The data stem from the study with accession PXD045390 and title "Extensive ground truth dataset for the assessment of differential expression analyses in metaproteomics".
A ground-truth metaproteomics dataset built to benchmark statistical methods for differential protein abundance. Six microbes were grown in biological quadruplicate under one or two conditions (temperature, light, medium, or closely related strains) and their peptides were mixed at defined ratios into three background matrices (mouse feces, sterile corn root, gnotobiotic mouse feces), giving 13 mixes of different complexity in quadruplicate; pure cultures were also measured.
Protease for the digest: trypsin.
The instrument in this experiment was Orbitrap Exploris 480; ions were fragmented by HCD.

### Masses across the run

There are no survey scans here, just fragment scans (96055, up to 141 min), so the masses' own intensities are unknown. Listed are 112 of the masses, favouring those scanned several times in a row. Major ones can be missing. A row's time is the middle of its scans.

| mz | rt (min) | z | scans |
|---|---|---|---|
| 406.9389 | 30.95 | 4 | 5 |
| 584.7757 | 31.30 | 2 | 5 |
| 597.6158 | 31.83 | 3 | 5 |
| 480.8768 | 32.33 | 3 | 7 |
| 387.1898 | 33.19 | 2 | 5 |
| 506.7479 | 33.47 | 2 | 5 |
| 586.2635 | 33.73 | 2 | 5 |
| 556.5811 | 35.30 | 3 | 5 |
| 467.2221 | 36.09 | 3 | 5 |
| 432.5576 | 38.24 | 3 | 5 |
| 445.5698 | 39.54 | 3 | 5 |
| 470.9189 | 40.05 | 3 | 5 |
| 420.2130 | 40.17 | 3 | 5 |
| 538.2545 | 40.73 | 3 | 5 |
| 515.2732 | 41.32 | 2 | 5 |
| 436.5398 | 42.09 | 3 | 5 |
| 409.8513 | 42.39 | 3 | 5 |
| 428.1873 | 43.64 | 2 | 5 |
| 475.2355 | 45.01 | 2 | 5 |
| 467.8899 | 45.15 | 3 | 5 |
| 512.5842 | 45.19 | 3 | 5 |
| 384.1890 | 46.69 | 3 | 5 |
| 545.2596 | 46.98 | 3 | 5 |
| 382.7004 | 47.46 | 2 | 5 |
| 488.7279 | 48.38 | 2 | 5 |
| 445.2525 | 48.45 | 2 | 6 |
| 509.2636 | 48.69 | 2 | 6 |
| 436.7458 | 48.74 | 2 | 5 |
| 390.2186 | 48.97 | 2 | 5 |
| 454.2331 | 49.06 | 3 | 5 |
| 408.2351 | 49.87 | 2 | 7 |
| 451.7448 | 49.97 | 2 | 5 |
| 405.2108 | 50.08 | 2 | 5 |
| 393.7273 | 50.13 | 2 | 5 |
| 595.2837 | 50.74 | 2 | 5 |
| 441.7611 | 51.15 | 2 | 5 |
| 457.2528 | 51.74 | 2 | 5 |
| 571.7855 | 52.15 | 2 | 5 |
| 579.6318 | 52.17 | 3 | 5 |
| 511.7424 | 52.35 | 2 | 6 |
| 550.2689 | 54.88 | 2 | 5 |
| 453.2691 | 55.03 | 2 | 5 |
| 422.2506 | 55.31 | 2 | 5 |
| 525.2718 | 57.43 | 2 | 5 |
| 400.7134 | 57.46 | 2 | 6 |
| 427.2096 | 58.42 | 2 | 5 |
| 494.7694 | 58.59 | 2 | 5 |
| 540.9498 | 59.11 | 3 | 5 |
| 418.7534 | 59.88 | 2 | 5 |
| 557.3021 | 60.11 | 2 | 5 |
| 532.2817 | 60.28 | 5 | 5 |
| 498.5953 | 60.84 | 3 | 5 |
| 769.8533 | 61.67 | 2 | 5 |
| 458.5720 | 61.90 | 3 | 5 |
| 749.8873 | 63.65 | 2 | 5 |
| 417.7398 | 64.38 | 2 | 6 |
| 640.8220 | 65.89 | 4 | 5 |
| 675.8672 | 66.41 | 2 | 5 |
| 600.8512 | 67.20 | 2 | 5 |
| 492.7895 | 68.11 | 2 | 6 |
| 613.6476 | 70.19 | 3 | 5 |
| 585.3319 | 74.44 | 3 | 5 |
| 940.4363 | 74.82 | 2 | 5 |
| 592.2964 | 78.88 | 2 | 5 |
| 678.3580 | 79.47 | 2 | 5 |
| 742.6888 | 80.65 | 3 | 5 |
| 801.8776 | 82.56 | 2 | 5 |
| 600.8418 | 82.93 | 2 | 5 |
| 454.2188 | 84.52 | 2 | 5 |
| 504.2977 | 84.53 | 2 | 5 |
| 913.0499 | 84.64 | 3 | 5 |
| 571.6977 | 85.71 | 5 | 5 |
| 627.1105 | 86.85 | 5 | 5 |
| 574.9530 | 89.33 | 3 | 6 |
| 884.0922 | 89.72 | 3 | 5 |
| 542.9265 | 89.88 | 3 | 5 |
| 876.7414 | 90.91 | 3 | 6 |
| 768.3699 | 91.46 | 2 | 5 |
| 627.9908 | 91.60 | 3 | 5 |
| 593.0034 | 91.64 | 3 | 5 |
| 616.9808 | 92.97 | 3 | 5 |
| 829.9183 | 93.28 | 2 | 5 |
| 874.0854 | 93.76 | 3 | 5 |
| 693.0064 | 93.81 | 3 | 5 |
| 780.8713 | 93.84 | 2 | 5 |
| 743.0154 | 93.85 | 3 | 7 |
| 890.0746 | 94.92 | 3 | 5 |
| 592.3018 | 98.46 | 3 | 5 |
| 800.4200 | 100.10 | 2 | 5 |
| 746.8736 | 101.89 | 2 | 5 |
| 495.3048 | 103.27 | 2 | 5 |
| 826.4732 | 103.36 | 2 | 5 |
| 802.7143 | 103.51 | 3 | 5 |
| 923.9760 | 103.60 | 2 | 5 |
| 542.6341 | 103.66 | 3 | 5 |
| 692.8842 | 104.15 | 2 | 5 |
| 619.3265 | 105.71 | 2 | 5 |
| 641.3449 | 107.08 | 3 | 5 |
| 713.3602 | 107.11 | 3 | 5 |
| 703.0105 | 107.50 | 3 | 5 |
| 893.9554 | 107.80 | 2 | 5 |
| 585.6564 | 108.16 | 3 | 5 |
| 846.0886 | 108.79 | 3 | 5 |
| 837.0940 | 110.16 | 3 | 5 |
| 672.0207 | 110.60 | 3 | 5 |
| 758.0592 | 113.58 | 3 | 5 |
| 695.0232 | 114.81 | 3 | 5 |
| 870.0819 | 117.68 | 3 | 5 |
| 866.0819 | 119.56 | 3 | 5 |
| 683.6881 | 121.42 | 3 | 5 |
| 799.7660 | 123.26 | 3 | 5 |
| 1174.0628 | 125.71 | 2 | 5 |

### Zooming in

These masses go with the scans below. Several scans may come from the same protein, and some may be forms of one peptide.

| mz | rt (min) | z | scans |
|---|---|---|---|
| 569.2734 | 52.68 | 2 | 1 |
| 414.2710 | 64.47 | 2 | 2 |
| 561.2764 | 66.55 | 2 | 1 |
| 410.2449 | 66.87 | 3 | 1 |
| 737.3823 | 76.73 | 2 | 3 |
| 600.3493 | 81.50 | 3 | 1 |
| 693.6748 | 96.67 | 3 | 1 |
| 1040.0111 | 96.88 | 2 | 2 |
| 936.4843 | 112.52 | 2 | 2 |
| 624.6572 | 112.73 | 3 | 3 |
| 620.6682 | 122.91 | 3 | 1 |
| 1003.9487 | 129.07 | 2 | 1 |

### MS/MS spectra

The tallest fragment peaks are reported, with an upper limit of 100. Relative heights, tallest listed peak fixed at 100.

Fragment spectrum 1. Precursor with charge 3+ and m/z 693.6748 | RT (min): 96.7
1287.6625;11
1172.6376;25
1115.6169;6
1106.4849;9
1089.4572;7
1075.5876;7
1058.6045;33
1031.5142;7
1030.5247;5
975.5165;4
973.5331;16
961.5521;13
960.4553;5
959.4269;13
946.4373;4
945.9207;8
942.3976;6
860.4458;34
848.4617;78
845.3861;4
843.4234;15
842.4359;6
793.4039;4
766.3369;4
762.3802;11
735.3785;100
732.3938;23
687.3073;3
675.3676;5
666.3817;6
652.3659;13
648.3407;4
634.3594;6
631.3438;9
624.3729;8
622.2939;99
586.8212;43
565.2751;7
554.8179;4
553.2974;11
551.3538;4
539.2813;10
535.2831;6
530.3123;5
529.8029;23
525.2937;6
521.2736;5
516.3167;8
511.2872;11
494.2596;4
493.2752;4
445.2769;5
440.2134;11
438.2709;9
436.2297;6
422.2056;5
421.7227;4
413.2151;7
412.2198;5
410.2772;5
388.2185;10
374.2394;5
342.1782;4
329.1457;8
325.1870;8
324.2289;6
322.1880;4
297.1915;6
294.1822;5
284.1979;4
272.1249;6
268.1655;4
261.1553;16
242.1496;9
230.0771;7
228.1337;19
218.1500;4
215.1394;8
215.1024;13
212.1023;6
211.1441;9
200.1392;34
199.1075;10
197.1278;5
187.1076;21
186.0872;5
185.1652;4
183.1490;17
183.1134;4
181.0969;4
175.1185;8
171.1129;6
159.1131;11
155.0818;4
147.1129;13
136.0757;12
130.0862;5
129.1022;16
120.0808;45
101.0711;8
Fragment matches: [(147.11, "y1"), (261.16, "y2"), (374.24, "y3"), (445.28, "y4"), (516.32, "y5"), (631.34, "y6"), (732.39, "y7"), (860.45, "y8"), (973.53, "y9"), (228.13, "b2"), (342.18, "b3"), (413.22, "b4"), (845.39, "b8"), (959.43, "b9"), (1106.48, "b10"), (129.10, "y1-H2O"), (130.09, "y1-NH3"), (842.44, "y8-H2O"), (843.42, "y8-NH3"), (421.72, "y8-H2O++"), (422.21, "y8-NH3++"), (942.40, "b9-NH3"), (1089.46, "b10-NH3"), (200.14, "a2"), (101.07, "immonium Q"), (120.08, "immonium F"), (136.08, "immonium Y")]
Possible peptides:
1) NINAGPYDNFIQTDAAINK: 0.99
Protein: Probable periplasmic serine endoprotease DegP-like (RL3252, Q1ME86, Rhizobium johnstonii)
Further peaks fit a co-eluting peptide: VDGGPILIGENFR/2 at m/z 693.87, with y1 175.12, b2 215.10, b3 272.12, y2 322.19, b4 329.15, y3 436.23, b6 539.28, y4 565.28, y5 622.29, b7 652.37, y6 735.38, y7 848.46, y8 961.55, y9 1058.60, y10 1115.62, y11 1172.64

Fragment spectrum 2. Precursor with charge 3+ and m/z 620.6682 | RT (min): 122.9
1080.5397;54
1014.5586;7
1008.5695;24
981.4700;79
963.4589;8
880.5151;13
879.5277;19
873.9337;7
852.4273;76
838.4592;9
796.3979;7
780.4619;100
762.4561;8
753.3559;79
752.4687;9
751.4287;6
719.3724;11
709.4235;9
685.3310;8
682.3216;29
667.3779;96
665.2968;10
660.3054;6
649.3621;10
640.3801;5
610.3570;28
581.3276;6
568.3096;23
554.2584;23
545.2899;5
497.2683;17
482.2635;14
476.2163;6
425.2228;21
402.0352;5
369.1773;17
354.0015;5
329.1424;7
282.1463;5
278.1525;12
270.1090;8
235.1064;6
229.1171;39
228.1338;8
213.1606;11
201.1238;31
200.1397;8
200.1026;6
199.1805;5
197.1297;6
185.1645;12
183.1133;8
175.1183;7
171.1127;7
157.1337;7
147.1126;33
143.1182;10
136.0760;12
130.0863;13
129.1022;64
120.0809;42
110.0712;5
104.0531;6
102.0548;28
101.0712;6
Fragment matches: [(147.11, "y1"), (278.15, "y2"), (425.22, "y3"), (554.26, "y4"), (682.32, "y5"), (753.36, "y6"), (852.43, "y7"), (981.47, "y8"), (1080.54, "y9"), (171.11, "b2"), (568.31, "b6"), (667.38, "b7"), (780.46, "b8"), (879.53, "b9"), (1008.57, "b10"), (129.10, "y1-H2O"), (130.09, "y1-NH3"), (665.30, "y5-NH3"), (963.46, "y8-H2O"), (649.36, "b7-H2O"), (762.46, "b8-H2O"), (581.33, "b12-NH3++"), (143.12, "a2"), (752.47, "a8"), (185.16, "internal VI-CO"), (200.10, "internal AQ"), (201.12, "internal VE-CO"), (213.16, "internal VI"), (229.12, "internal VE"), (270.11, "internal PGD"), (329.14, "internal AQE"), (369.18, "internal PGDV"), (476.22, "internal AQEF"), (482.26, "internal PGDVI"), (101.07, "immonium Q"), (102.05, "immonium E"), (104.05, "immonium M"), (120.08, "immonium F")]
Possible peptides:
1) GLKPGDVIVEVAQEFMK: 0.99
Protein: Probable periplasmic serine endoprotease DegP-like (RL3252, Q1ME86, Rhizobium johnstonii)

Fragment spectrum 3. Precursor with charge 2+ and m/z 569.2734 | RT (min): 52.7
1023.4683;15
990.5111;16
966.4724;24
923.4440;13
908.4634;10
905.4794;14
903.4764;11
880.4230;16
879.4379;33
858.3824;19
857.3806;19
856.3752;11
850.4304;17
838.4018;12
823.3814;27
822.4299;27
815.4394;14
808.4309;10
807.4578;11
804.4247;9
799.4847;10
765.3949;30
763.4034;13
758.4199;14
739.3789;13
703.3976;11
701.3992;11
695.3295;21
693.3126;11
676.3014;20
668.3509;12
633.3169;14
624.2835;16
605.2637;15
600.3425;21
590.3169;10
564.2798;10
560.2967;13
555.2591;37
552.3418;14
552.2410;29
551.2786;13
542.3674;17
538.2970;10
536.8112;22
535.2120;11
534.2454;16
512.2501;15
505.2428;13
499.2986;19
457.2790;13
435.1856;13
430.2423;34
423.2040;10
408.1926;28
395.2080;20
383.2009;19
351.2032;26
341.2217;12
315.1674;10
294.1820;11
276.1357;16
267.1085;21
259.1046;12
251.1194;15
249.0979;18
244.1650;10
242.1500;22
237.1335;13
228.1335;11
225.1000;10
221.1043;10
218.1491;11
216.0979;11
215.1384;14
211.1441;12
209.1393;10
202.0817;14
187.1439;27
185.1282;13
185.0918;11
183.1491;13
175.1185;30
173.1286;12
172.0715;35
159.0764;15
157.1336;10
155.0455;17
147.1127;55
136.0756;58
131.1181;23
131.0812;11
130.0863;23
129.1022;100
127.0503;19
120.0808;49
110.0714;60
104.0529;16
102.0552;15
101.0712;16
Fragment matches: [(147.11, "y1"), (408.19, "y3"), (555.26, "y4"), (765.39, "y6"), (383.20, "y6++"), (879.44, "y8"), (966.47, "y9"), (172.07, "b2"), (259.10, "b3"), (129.10, "y1-H2O"), (130.09, "y1-NH3"), (276.14, "y2-H2O"), (701.40, "y6-CH4SO"), (351.20, "y6-CH4SO++"), (758.42, "y7-CH4SO"), (815.44, "y8-CH4SO"), (155.05, "b2-NH3"), (202.08, "internal SGG"), (104.05, "immonium M"), (120.08, "immonium F")]
Possible peptides:
1) GNSGGPLFNM[+15.9949]K: 0.99
Protein: Probable periplasmic serine endoprotease DegP-like (RL3252, Q1ME86, Rhizobium johnstonii)

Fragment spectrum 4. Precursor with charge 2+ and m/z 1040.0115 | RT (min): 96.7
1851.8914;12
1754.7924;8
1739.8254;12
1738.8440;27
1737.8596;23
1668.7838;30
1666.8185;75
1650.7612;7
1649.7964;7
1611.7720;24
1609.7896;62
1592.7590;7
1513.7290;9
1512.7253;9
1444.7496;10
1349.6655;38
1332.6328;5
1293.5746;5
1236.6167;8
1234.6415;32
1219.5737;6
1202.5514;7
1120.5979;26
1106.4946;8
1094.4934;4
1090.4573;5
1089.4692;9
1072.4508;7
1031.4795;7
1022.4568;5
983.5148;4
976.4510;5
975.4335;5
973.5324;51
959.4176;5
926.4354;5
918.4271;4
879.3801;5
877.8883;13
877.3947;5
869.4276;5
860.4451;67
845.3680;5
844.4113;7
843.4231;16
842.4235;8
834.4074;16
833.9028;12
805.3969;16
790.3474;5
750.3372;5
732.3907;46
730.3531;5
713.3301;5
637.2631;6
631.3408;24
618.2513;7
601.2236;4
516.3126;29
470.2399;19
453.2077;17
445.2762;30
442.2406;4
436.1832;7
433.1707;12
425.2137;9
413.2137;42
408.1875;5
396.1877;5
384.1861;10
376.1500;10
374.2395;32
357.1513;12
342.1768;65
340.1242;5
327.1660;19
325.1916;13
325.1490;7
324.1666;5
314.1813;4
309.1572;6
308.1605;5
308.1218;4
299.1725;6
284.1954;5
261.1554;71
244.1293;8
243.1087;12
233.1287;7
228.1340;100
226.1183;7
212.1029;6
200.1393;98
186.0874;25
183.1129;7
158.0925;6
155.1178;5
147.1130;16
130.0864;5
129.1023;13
Same neutral mass as scan 1, in a different charge state and at about the same time. The peaks in common include scan 1's y2, y3, y4, y5, y6, y7, y8 and y9.
Fragment matches: [(147.11, "y1"), (261.16, "y2"), (374.24, "y3"), (445.28, "y4"), (516.31, "y5"), (631.34, "y6"), (732.39, "y7"), (860.45, "y8"), (973.53, "y9"), (1120.60, "y10"), (1234.64, "y11"), (1349.67, "y12"), (1512.73, "y13"), (1609.79, "y14"), (805.40, "y14++"), (1666.82, "y15"), (833.90, "y15++"), (1737.86, "y16"), (869.43, "y16++"), (1851.89, "y17"), (926.44, "y17++"), (228.13, "b2"), (342.18, "b3"), (413.21, "b4"), (470.24, "b5"), (730.35, "b7"), (845.37, "b8"), (959.42, "b9"), (1106.49, "b10"), (1219.57, "b11"), (129.10, "y1-H2O"), (130.09, "y1-NH3"), (244.13, "y2-NH3"), (842.42, "y8-H2O"), (843.42, "y8-NH3"), (1332.63, "y12-NH3"), (1592.76, "y14-NH3"), (1649.80, "y15-NH3"), (324.17, "b3-H2O"), (325.15, "b3-NH3"), (396.19, "b4-NH3"), (453.21, "b5-NH3"), (713.33, "b7-NH3"), (1089.47, "b10-NH3"), (1202.55, "b11-NH3"), (200.14, "a2"), (314.18, "a3"), (442.24, "a5"), (158.09, "internal NA-CO"), (186.09, "internal NA"), (226.12, "internal AGP"), (243.11, "internal NAG"), (299.17, "internal INA"), (376.15, "internal PYD"), (433.17, "internal GPYD"), (637.26, "internal PYDNF"), (834.41, "y15++ iso1"), (1513.73, "y13 iso1")]
Possible peptides:
1) NINAGPYDNFIQTDAAINK: 0.99
Protein: Probable periplasmic serine endoprotease DegP-like (RL3252, Q1ME86, Rhizobium johnstonii)

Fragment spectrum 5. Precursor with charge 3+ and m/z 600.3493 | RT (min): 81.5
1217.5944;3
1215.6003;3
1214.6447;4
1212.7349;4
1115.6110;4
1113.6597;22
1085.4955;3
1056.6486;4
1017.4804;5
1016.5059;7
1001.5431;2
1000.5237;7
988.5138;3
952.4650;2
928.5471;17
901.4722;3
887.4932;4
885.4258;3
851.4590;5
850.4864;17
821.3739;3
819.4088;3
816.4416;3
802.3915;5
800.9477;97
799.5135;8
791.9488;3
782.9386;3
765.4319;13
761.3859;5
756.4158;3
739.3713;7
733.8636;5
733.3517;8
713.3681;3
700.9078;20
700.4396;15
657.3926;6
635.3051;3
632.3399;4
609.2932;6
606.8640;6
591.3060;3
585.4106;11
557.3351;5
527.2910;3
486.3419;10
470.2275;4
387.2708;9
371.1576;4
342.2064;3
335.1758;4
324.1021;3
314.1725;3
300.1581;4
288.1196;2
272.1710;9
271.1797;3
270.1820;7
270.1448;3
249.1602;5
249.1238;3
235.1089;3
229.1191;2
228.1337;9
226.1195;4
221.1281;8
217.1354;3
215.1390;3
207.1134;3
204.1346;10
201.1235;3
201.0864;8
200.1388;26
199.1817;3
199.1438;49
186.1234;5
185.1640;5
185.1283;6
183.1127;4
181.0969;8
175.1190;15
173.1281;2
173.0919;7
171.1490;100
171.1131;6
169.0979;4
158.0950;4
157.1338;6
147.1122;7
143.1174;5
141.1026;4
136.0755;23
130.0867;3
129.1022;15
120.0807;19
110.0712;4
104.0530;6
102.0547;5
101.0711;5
Fragment matches: [(175.12, "y1"), (387.27, "y3"), (486.34, "y4"), (585.41, "y5"), (700.44, "y6"), (799.51, "y7"), (928.55, "y8"), (1056.65, "y9"), (1113.66, "y10"), (557.34, "y10++"), (1212.73, "y11"), (606.86, "y11++"), (657.39, "y12++"), (700.91, "y13++"), (765.43, "y14++"), (800.95, "y15++"), (850.49, "y16++"), (199.14, "b2"), (270.18, "b3"), (1000.52, "b10"), (1214.64, "b12"), (756.42, "b15++"), (158.10, "y1-NH3"), (271.18, "y2-NH3"), (342.21, "y6-NH3++"), (791.95, "y15-H2O++"), (171.15, "a2"), (143.12, "internal VA-CO"), (171.11, "internal VA"), (173.09, "internal AE-CO"), (173.13, "internal TV-CO"), (183.11, "internal TV-H2O"), (186.12, "internal GK"), (201.09, "internal AE"), (201.12, "internal TV"), (229.12, "internal EV"), (288.12, "internal AES"), (300.16, "internal VAE"), (314.17, "internal VDV"), (102.05, "immonium E")]
Possible peptides:
1) VVAESTVGKEVDVVVLR: 0.99
Protein: Probable periplasmic serine endoprotease DegP-like (RL3252, Q1ME86, Rhizobium johnstonii)

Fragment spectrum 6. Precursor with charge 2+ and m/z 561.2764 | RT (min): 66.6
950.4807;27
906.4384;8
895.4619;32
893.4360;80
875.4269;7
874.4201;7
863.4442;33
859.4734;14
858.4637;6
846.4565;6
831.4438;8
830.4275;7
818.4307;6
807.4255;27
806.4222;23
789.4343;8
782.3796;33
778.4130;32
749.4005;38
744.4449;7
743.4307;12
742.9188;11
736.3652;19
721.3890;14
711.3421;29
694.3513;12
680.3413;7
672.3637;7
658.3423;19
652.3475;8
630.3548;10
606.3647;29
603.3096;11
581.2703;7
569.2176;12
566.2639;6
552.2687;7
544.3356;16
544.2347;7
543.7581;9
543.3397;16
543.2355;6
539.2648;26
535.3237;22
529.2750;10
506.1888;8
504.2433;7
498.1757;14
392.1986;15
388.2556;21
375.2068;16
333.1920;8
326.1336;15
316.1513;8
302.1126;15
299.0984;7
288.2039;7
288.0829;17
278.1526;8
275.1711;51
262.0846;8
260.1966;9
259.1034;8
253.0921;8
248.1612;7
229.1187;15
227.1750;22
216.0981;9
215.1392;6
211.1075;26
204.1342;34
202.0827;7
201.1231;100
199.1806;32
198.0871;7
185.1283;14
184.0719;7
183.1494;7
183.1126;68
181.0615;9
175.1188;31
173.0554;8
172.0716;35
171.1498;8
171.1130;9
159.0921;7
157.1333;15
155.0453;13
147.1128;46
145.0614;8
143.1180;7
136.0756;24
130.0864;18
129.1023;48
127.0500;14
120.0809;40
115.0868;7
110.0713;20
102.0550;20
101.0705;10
Relative to scan 3, this peptide measures about 15.99 Da lighter. Recurring here: that scan's b2, b3 and y1. Moved by the same mass, divided by the ion's charge: that scan's y3 to 392.20, y4 to 539.26, y6 to 749.40, y6++ to 375.21, y8 to 863.44.
Fragment matches: [(147.11, "y1"), (278.15, "y2"), (392.20, "y3"), (539.26, "y4"), (652.35, "y5"), (749.40, "y6"), (375.21, "y6++"), (806.42, "y7"), (863.44, "y8"), (950.48, "y9"), (172.07, "b2"), (259.10, "b3"), (129.10, "y1-H2O"), (130.09, "y1-NH3"), (155.05, "b2-NH3"), (299.10, "b4-NH3"), (552.27, "p-H2O++"), (184.07, "internal SGG-H2O"), (202.08, "internal SGG"), (120.08, "immonium F")]
Possible peptides:
1) GNSGGPLFNMK: 0.99
Protein: Probable periplasmic serine endoprotease DegP-like (RL3252, Q1ME86, Rhizobium johnstonii)

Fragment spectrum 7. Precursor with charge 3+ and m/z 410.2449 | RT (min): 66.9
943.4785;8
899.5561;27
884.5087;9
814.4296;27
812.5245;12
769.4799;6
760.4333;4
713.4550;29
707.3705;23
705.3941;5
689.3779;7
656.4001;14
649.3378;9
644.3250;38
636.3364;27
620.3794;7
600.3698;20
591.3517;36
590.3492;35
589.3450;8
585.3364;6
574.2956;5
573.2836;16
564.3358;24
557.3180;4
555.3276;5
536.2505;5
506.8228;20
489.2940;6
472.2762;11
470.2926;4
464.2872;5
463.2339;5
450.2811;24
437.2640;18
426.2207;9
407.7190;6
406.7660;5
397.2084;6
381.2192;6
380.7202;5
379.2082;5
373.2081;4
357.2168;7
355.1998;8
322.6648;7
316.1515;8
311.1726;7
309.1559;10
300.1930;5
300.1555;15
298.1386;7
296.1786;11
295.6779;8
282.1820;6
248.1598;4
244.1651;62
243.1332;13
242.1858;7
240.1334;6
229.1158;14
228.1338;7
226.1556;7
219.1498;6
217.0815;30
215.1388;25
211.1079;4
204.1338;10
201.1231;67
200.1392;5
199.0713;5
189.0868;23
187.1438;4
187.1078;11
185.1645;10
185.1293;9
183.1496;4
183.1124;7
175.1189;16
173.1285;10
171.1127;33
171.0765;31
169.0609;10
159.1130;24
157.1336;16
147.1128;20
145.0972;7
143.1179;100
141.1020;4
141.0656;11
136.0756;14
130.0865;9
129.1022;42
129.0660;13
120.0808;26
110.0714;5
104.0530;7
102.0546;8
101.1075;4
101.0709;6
Fragment matches: [(147.11, "y1"), (244.17, "y2"), (373.21, "y3"), (187.11, "y3++"), (472.28, "y4"), (600.37, "y5"), (713.46, "y6"), (812.52, "y7"), (406.77, "y7++"), (899.56, "y8"), (450.28, "y8++"), (506.82, "y9++"), (564.34, "y10++"), (217.08, "b2"), (129.10, "y1-H2O"), (130.09, "y1-NH3"), (226.16, "y2-H2O"), (355.20, "y3-H2O"), (555.33, "y10-H2O++"), (199.07, "b2-H2O"), (189.09, "a2"), (282.18, "internal LSV-H2O"), (298.14, "internal DLS-H2O"), (300.19, "internal LSV"), (316.15, "internal DLS"), (101.11, "immonium K"), (102.05, "immonium E")]
Possible peptides:
1) TDLSVLKVEPK: 0.99
Protein: Probable periplasmic serine endoprotease DegP-like (RL3252, Q1ME86, Rhizobium johnstonii)
Further peaks fit a co-eluting peptide: AVLEGIAFNHR/3 at m/z 409.56, with b2 171.11, y1 175.12, y3 426.22, y5 644.33, y7 814.43, y8 943.48

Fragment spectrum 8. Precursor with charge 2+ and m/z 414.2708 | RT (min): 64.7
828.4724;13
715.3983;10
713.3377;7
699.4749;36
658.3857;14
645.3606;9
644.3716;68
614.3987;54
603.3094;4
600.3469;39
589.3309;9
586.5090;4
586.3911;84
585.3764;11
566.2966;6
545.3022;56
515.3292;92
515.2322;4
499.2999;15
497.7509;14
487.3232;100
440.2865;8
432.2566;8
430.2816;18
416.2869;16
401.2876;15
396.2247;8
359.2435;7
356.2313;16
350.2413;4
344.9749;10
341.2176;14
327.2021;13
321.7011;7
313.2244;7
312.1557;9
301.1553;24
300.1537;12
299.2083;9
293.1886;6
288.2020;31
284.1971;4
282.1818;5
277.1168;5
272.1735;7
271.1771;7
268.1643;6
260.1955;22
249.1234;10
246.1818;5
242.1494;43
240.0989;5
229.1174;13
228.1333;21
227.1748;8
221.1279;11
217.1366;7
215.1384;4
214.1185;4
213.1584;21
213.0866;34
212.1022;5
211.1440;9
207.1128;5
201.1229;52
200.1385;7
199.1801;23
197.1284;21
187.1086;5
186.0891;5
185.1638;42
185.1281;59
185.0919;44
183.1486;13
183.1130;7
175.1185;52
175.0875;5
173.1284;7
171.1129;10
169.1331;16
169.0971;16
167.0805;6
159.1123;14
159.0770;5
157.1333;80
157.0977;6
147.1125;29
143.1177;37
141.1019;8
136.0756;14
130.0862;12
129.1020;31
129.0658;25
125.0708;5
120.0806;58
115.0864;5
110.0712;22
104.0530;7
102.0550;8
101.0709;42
Fragment matches: [(147.11, "y1"), (260.20, "y2"), (416.29, "y4"), (487.32, "y5"), (586.39, "y6"), (699.47, "y7"), (350.24, "y7++"), (129.07, "b2"), (242.15, "b3"), (341.22, "b4"), (129.10, "y1-H2O"), (130.09, "y1-NH3"), (101.07, "a2"), (313.22, "a4"), (228.13, "internal VAG"), (284.20, "internal ALV"), (327.20, "internal VAGV")]
Possible peptides:
1) GALVAGVIK: 0.85
Protein: Probable periplasmic serine endoprotease DegP-like (RL3252, Q1ME86, Rhizobium johnstonii)

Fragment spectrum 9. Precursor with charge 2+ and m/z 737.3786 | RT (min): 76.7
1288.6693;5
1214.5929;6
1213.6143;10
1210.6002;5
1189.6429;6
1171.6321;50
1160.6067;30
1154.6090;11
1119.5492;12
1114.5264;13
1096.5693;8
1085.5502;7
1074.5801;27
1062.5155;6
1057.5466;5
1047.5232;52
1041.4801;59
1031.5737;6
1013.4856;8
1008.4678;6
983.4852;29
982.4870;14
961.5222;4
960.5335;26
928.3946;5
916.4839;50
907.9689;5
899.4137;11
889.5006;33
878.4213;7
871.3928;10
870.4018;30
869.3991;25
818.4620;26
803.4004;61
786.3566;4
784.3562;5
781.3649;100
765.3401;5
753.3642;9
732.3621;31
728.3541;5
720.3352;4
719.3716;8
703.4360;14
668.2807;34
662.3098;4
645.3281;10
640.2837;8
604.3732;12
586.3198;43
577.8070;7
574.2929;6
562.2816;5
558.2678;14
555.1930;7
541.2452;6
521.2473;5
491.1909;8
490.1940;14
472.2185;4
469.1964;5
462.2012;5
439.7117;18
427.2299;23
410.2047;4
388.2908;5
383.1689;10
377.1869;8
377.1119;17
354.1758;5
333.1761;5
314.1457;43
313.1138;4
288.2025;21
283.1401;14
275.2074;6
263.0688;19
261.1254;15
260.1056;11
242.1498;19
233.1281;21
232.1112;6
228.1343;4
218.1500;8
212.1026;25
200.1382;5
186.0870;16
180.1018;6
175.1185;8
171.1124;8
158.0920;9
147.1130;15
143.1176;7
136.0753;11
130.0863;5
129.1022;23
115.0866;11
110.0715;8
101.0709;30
Fragment matches: [(175.12, "y1"), (288.20, "y2"), (574.29, "y5"), (645.33, "y6"), (732.36, "y7"), (803.40, "y8"), (916.48, "y9"), (1047.52, "y10"), (1160.61, "y11"), (1288.67, "y12"), (186.09, "b2"), (314.15, "b3"), (427.23, "b4"), (558.27, "b5"), (410.20, "b4-NH3"), (541.25, "b5-NH3"), (158.09, "a2"), (101.07, "immonium Q")]
Possible peptides:
1) NAQLMIASANGDLR: 0.99
Protein: Probable periplasmic serine endoprotease DegP-like (RL3252, Q1ME86, Rhizobium johnstonii)
Further peaks fit a co-eluting peptide: AGEC[+57.0215]HLIPYPNAADVSELKK/3 at m/z 738.04, with y1 147.11, y2 275.21, y3 388.29, b5 555.19, b6 668.28, y6 703.44, b7 781.36, y7 818.46, b8 878.42, y8 889.50, y9 960.53, b9 1041.48, y10 1074.58, y11 1171.63

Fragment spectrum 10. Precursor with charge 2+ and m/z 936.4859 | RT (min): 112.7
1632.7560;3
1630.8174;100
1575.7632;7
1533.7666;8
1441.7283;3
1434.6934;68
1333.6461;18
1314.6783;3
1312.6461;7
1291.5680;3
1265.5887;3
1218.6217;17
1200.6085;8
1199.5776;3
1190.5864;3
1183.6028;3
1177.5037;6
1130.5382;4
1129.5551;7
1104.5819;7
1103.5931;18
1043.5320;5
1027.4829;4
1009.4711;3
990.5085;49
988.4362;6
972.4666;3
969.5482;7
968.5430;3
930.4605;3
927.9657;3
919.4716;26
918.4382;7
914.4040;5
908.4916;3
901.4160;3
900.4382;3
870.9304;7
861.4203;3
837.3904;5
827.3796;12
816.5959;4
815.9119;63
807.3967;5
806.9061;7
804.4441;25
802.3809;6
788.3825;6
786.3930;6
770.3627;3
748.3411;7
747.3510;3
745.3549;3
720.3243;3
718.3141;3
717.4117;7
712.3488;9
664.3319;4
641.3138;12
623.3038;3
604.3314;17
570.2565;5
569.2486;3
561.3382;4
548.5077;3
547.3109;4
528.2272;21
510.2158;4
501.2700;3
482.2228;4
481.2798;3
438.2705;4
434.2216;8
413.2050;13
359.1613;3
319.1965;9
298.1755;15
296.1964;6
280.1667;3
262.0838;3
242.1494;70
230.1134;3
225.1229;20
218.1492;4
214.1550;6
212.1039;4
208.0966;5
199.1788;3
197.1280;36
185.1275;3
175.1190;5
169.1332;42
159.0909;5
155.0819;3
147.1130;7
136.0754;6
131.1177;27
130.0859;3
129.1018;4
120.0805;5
Fragment matches: [(147.11, "y1"), (218.15, "y2"), (319.20, "y3"), (434.22, "y4"), (547.31, "y5"), (604.33, "y6"), (717.41, "y7"), (804.44, "y8"), (919.47, "y9"), (990.51, "y10"), (1103.59, "y11"), (1218.62, "y12"), (1333.65, "y13"), (1434.69, "y14"), (1533.77, "y15"), (1630.82, "y16"), (815.91, "y16++"), (242.15, "b2"), (438.27, "b4"), (129.10, "y1-H2O"), (130.09, "y1-NH3"), (1200.61, "y12-H2O"), (806.91, "y16-H2O++"), (807.40, "y16-NH3++"), (870.93, "y17-H2O++"), (225.12, "b2-NH3"), (214.16, "a2"), (927.97, "p-NH3++"), (169.13, "internal PV-CO"), (185.13, "internal IA"), (197.13, "internal PV"), (280.17, "internal PVT-H2O"), (298.18, "internal PVT"), (413.21, "internal PVTD"), (528.23, "internal PVTDD"), (641.31, "internal PVTDDI")]
Possible peptides:
1) IQPVTDDIADSLGLDTAK: 0.99
Protein: Probable periplasmic serine endoprotease DegP-like (RL3252, Q1ME86, Rhizobium johnstonii)

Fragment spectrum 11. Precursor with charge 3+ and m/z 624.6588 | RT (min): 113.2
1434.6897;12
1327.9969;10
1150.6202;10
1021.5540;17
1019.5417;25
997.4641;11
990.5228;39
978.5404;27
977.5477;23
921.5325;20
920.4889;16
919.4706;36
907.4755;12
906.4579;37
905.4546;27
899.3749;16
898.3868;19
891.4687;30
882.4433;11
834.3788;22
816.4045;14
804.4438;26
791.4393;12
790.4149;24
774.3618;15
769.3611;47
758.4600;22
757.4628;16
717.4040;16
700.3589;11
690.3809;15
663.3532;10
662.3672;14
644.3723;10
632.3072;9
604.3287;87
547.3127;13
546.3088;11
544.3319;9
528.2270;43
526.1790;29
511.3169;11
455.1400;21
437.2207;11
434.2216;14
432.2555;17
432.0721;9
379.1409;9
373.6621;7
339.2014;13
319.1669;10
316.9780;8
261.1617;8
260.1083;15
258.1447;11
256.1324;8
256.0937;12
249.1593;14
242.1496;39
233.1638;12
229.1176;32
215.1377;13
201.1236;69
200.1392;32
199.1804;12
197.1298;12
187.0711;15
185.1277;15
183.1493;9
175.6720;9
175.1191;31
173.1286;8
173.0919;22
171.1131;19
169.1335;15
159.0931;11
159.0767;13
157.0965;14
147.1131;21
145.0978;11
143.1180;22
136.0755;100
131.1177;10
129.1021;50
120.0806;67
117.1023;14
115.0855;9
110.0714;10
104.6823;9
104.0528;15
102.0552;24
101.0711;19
Same neutral mass as scan 10, in a different charge state and at about the same time. Shared peaks include scan 10's y4, y5, y6, y7, y8, y9, y10 and y14.
Fragment matches: [(147.11, "y1"), (434.22, "y4"), (547.31, "y5"), (604.33, "y6"), (717.40, "y7"), (804.44, "y8"), (919.47, "y9"), (990.52, "y10"), (1434.69, "y14"), (242.15, "b2"), (339.20, "b3"), (769.36, "b7"), (882.44, "b8"), (129.10, "y1-H2O"), (200.14, "y2-H2O"), (201.12, "y2-NH3"), (258.14, "internal SLG"), (528.23, "internal PVTDD"), (101.07, "immonium Q")]
Possible peptides:
1) IQPVTDDIADSLGLDTAK: 0.99
Protein: Probable periplasmic serine endoprotease DegP-like (RL3252, Q1ME86, Rhizobium johnstonii)

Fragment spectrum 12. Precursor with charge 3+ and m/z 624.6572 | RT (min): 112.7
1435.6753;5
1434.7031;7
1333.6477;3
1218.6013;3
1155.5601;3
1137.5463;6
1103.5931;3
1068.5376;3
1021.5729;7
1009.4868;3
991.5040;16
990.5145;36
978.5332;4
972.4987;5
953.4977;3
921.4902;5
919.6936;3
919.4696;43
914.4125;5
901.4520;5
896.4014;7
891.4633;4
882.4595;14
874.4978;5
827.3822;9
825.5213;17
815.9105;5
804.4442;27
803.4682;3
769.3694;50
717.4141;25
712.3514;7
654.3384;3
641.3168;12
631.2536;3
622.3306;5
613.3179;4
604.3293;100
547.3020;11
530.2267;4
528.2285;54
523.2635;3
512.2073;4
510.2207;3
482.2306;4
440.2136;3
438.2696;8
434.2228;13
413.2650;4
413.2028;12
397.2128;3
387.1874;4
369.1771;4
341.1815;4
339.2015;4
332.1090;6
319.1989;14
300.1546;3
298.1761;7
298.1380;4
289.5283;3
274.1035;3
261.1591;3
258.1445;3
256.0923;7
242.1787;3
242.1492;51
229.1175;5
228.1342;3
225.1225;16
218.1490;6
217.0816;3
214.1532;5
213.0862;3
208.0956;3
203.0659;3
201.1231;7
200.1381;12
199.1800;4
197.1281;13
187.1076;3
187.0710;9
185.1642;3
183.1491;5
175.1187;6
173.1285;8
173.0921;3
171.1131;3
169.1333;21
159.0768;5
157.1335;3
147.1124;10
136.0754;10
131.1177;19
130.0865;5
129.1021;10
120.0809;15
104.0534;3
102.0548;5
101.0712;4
The same precursor as scan 11 and at about the same time. The peaks in common include that scan's y4, y5, y6, y7, y8, y9, y10 and y14.
Fragment matches: [(147.11, "y1"), (218.15, "y2"), (319.20, "y3"), (434.22, "y4"), (547.30, "y5"), (604.33, "y6"), (717.41, "y7"), (804.44, "y8"), (919.47, "y9"), (990.51, "y10"), (1103.59, "y11"), (1333.65, "y13"), (1434.70, "y14"), (815.91, "y16++"), (242.15, "b2"), (339.20, "b3"), (438.27, "b4"), (654.34, "b6"), (769.37, "b7"), (882.46, "b8"), (953.50, "b9"), (1155.56, "b11"), (129.10, "y1-H2O"), (130.09, "y1-NH3"), (200.14, "y2-H2O"), (201.12, "y2-NH3"), (901.45, "y9-H2O"), (972.50, "y10-H2O"), (225.12, "b2-NH3"), (1137.55, "b11-H2O"), (214.15, "a2"), (159.08, "internal AD-CO"), (169.13, "internal PV-CO"), (171.11, "internal LG"), (173.09, "internal TA"), (187.07, "internal AD"), (197.13, "internal PV"), (203.07, "internal DS"), (217.08, "internal TD"), (229.12, "internal DI"), (256.09, "internal ADS-H2O"), (258.14, "internal SLG"), (274.10, "internal ADS"), (298.18, "internal PVT"), (300.15, "internal DIA"), (332.11, "internal TDD"), (387.19, "internal IADS"), (413.20, "internal PVTD"), (528.23, "internal PVTDD"), (641.32, "internal PVTDDI"), (101.07, "immonium Q")]
Possible peptides:
1) IQPVTDDIADSLGLDTAK: 0.99
Protein: Probable periplasmic serine endoprotease DegP-like (RL3252, Q1ME86, Rhizobium johnstonii)

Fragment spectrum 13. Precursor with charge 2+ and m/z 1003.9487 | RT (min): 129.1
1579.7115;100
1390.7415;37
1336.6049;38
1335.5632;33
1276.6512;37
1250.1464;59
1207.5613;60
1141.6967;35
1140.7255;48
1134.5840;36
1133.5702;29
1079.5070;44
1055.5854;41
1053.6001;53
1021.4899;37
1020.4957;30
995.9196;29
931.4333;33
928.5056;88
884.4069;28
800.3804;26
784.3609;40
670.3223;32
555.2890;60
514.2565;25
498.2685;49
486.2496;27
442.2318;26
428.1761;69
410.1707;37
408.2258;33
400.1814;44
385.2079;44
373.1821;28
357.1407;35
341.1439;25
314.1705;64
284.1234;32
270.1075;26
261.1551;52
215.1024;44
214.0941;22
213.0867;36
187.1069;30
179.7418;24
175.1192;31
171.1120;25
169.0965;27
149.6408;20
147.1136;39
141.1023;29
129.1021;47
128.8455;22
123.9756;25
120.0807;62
Fragment matches: [(147.11, "y1"), (261.16, "y2"), (408.23, "y3"), (555.29, "y4"), (670.32, "y5"), (784.36, "y6"), (931.43, "y7"), (1207.56, "y9"), (1579.71, "y12"), (169.10, "b2"), (284.12, "b3"), (341.14, "b4"), (428.18, "b5"), (129.10, "y1-H2O"), (410.17, "b5-H2O"), (141.10, "a2"), (400.18, "a5"), (270.11, "internal PDG"), (357.14, "internal PDGS"), (120.08, "immonium F")]
Possible peptides:
1) APDGSPFQEFFNDFFNK: 0.99
Protein: Probable periplasmic serine endoprotease DegP-like (RL3252, Q1ME86, Rhizobium johnstonii)

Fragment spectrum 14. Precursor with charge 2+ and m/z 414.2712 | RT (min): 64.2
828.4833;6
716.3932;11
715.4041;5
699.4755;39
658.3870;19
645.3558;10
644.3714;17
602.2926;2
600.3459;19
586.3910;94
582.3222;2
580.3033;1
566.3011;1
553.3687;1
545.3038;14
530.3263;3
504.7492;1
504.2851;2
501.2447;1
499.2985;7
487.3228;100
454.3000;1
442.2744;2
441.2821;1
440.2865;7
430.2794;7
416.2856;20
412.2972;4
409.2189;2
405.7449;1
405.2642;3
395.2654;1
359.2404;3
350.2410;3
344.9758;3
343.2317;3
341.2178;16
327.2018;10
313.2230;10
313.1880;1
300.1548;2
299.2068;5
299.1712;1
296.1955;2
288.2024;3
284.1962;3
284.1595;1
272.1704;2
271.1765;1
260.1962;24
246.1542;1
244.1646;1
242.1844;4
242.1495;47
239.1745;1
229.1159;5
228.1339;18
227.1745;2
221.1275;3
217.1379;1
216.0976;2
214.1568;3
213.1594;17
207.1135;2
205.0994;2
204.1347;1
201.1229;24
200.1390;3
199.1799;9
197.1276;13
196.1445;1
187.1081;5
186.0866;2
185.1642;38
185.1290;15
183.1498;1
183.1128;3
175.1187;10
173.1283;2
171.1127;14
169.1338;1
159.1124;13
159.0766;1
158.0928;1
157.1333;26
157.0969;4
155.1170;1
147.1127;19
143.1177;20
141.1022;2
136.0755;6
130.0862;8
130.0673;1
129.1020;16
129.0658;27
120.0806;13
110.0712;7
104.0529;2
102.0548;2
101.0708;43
The same precursor as scan 8 and at about the same time. Recurring here: scan 8's b4, y1, y2, y4, y5, y6, y7 and y7++.
Fragment matches: [(147.11, "y1"), (260.20, "y2"), (416.29, "y4"), (487.32, "y5"), (244.16, "y5++"), (586.39, "y6"), (699.48, "y7"), (350.24, "y7++"), (129.07, "b2"), (242.15, "b3"), (341.22, "b4"), (129.10, "y1-H2O"), (130.09, "y1-NH3"), (242.18, "y2-H2O"), (101.07, "a2"), (214.16, "a3"), (313.22, "a4"), (405.26, "p-H2O++"), (143.12, "internal VA-CO"), (157.10, "internal GV"), (157.13, "internal AL-CO"), (171.11, "internal VA"), (185.13, "internal AL"), (185.16, "internal LV-CO"), (213.16, "internal LV"), (228.13, "internal VAG"), (284.20, "internal ALV"), (327.20, "internal VAGV"), (130.07, "b2 iso1")]
Possible peptides:
1) GALVAGVIK: 0.85
Protein: Probable periplasmic serine endoprotease DegP-like (RL3252, Q1ME86, Rhizobium johnstonii)

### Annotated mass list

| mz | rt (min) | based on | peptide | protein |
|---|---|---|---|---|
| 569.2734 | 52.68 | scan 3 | GNSGGPLFNM[+15.9949]K | Probable periplasmic serine endoprotease DegP-like (Q1ME86) |
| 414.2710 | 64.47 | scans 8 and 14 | GALVAGVIK | Probable periplasmic serine endoprotease DegP-like (Q1ME86) |
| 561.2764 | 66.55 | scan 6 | GNSGGPLFNMK | Probable periplasmic serine endoprotease DegP-like (Q1ME86) |
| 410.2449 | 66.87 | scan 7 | TDLSVLKVEPK | Probable periplasmic serine endoprotease DegP-like (Q1ME86) |
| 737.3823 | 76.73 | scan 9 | NAQLMIASANGDLR | Probable periplasmic serine endoprotease DegP-like (Q1ME86) |
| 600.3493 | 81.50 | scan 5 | VVAESTVGKEVDVVVLR | Probable periplasmic serine endoprotease DegP-like (Q1ME86) |
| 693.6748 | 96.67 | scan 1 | NINAGPYDNFIQTDAAINK | Probable periplasmic serine endoprotease DegP-like (Q1ME86) |
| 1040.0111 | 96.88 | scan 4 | NINAGPYDNFIQTDAAINK | Probable periplasmic serine endoprotease DegP-like (Q1ME86) |
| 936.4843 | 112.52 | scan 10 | IQPVTDDIADSLGLDTAK | Probable periplasmic serine endoprotease DegP-like (Q1ME86) |
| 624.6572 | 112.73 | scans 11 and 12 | IQPVTDDIADSLGLDTAK | Probable periplasmic serine endoprotease DegP-like (Q1ME86) |
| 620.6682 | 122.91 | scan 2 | GLKPGDVIVEVAQEFMK | Probable periplasmic serine endoprotease DegP-like (Q1ME86) |
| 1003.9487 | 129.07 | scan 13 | APDGSPFQEFFNDFFNK | Probable periplasmic serine endoprotease DegP-like (Q1ME86) |

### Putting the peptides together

- Scans 1, 2, 3, 4, 5, 6, 7, 8, 9, 10, 11, 12, 13 and 14: 9 peptides of Probable periplasmic serine endoprotease DegP-like (RL3252, Q1ME86, Rhizobium johnstonii). These scans cover residues 92-108, 168-178, 222-251, 302-328, 360-376, 496-512 and 531-544 of its 551 residues.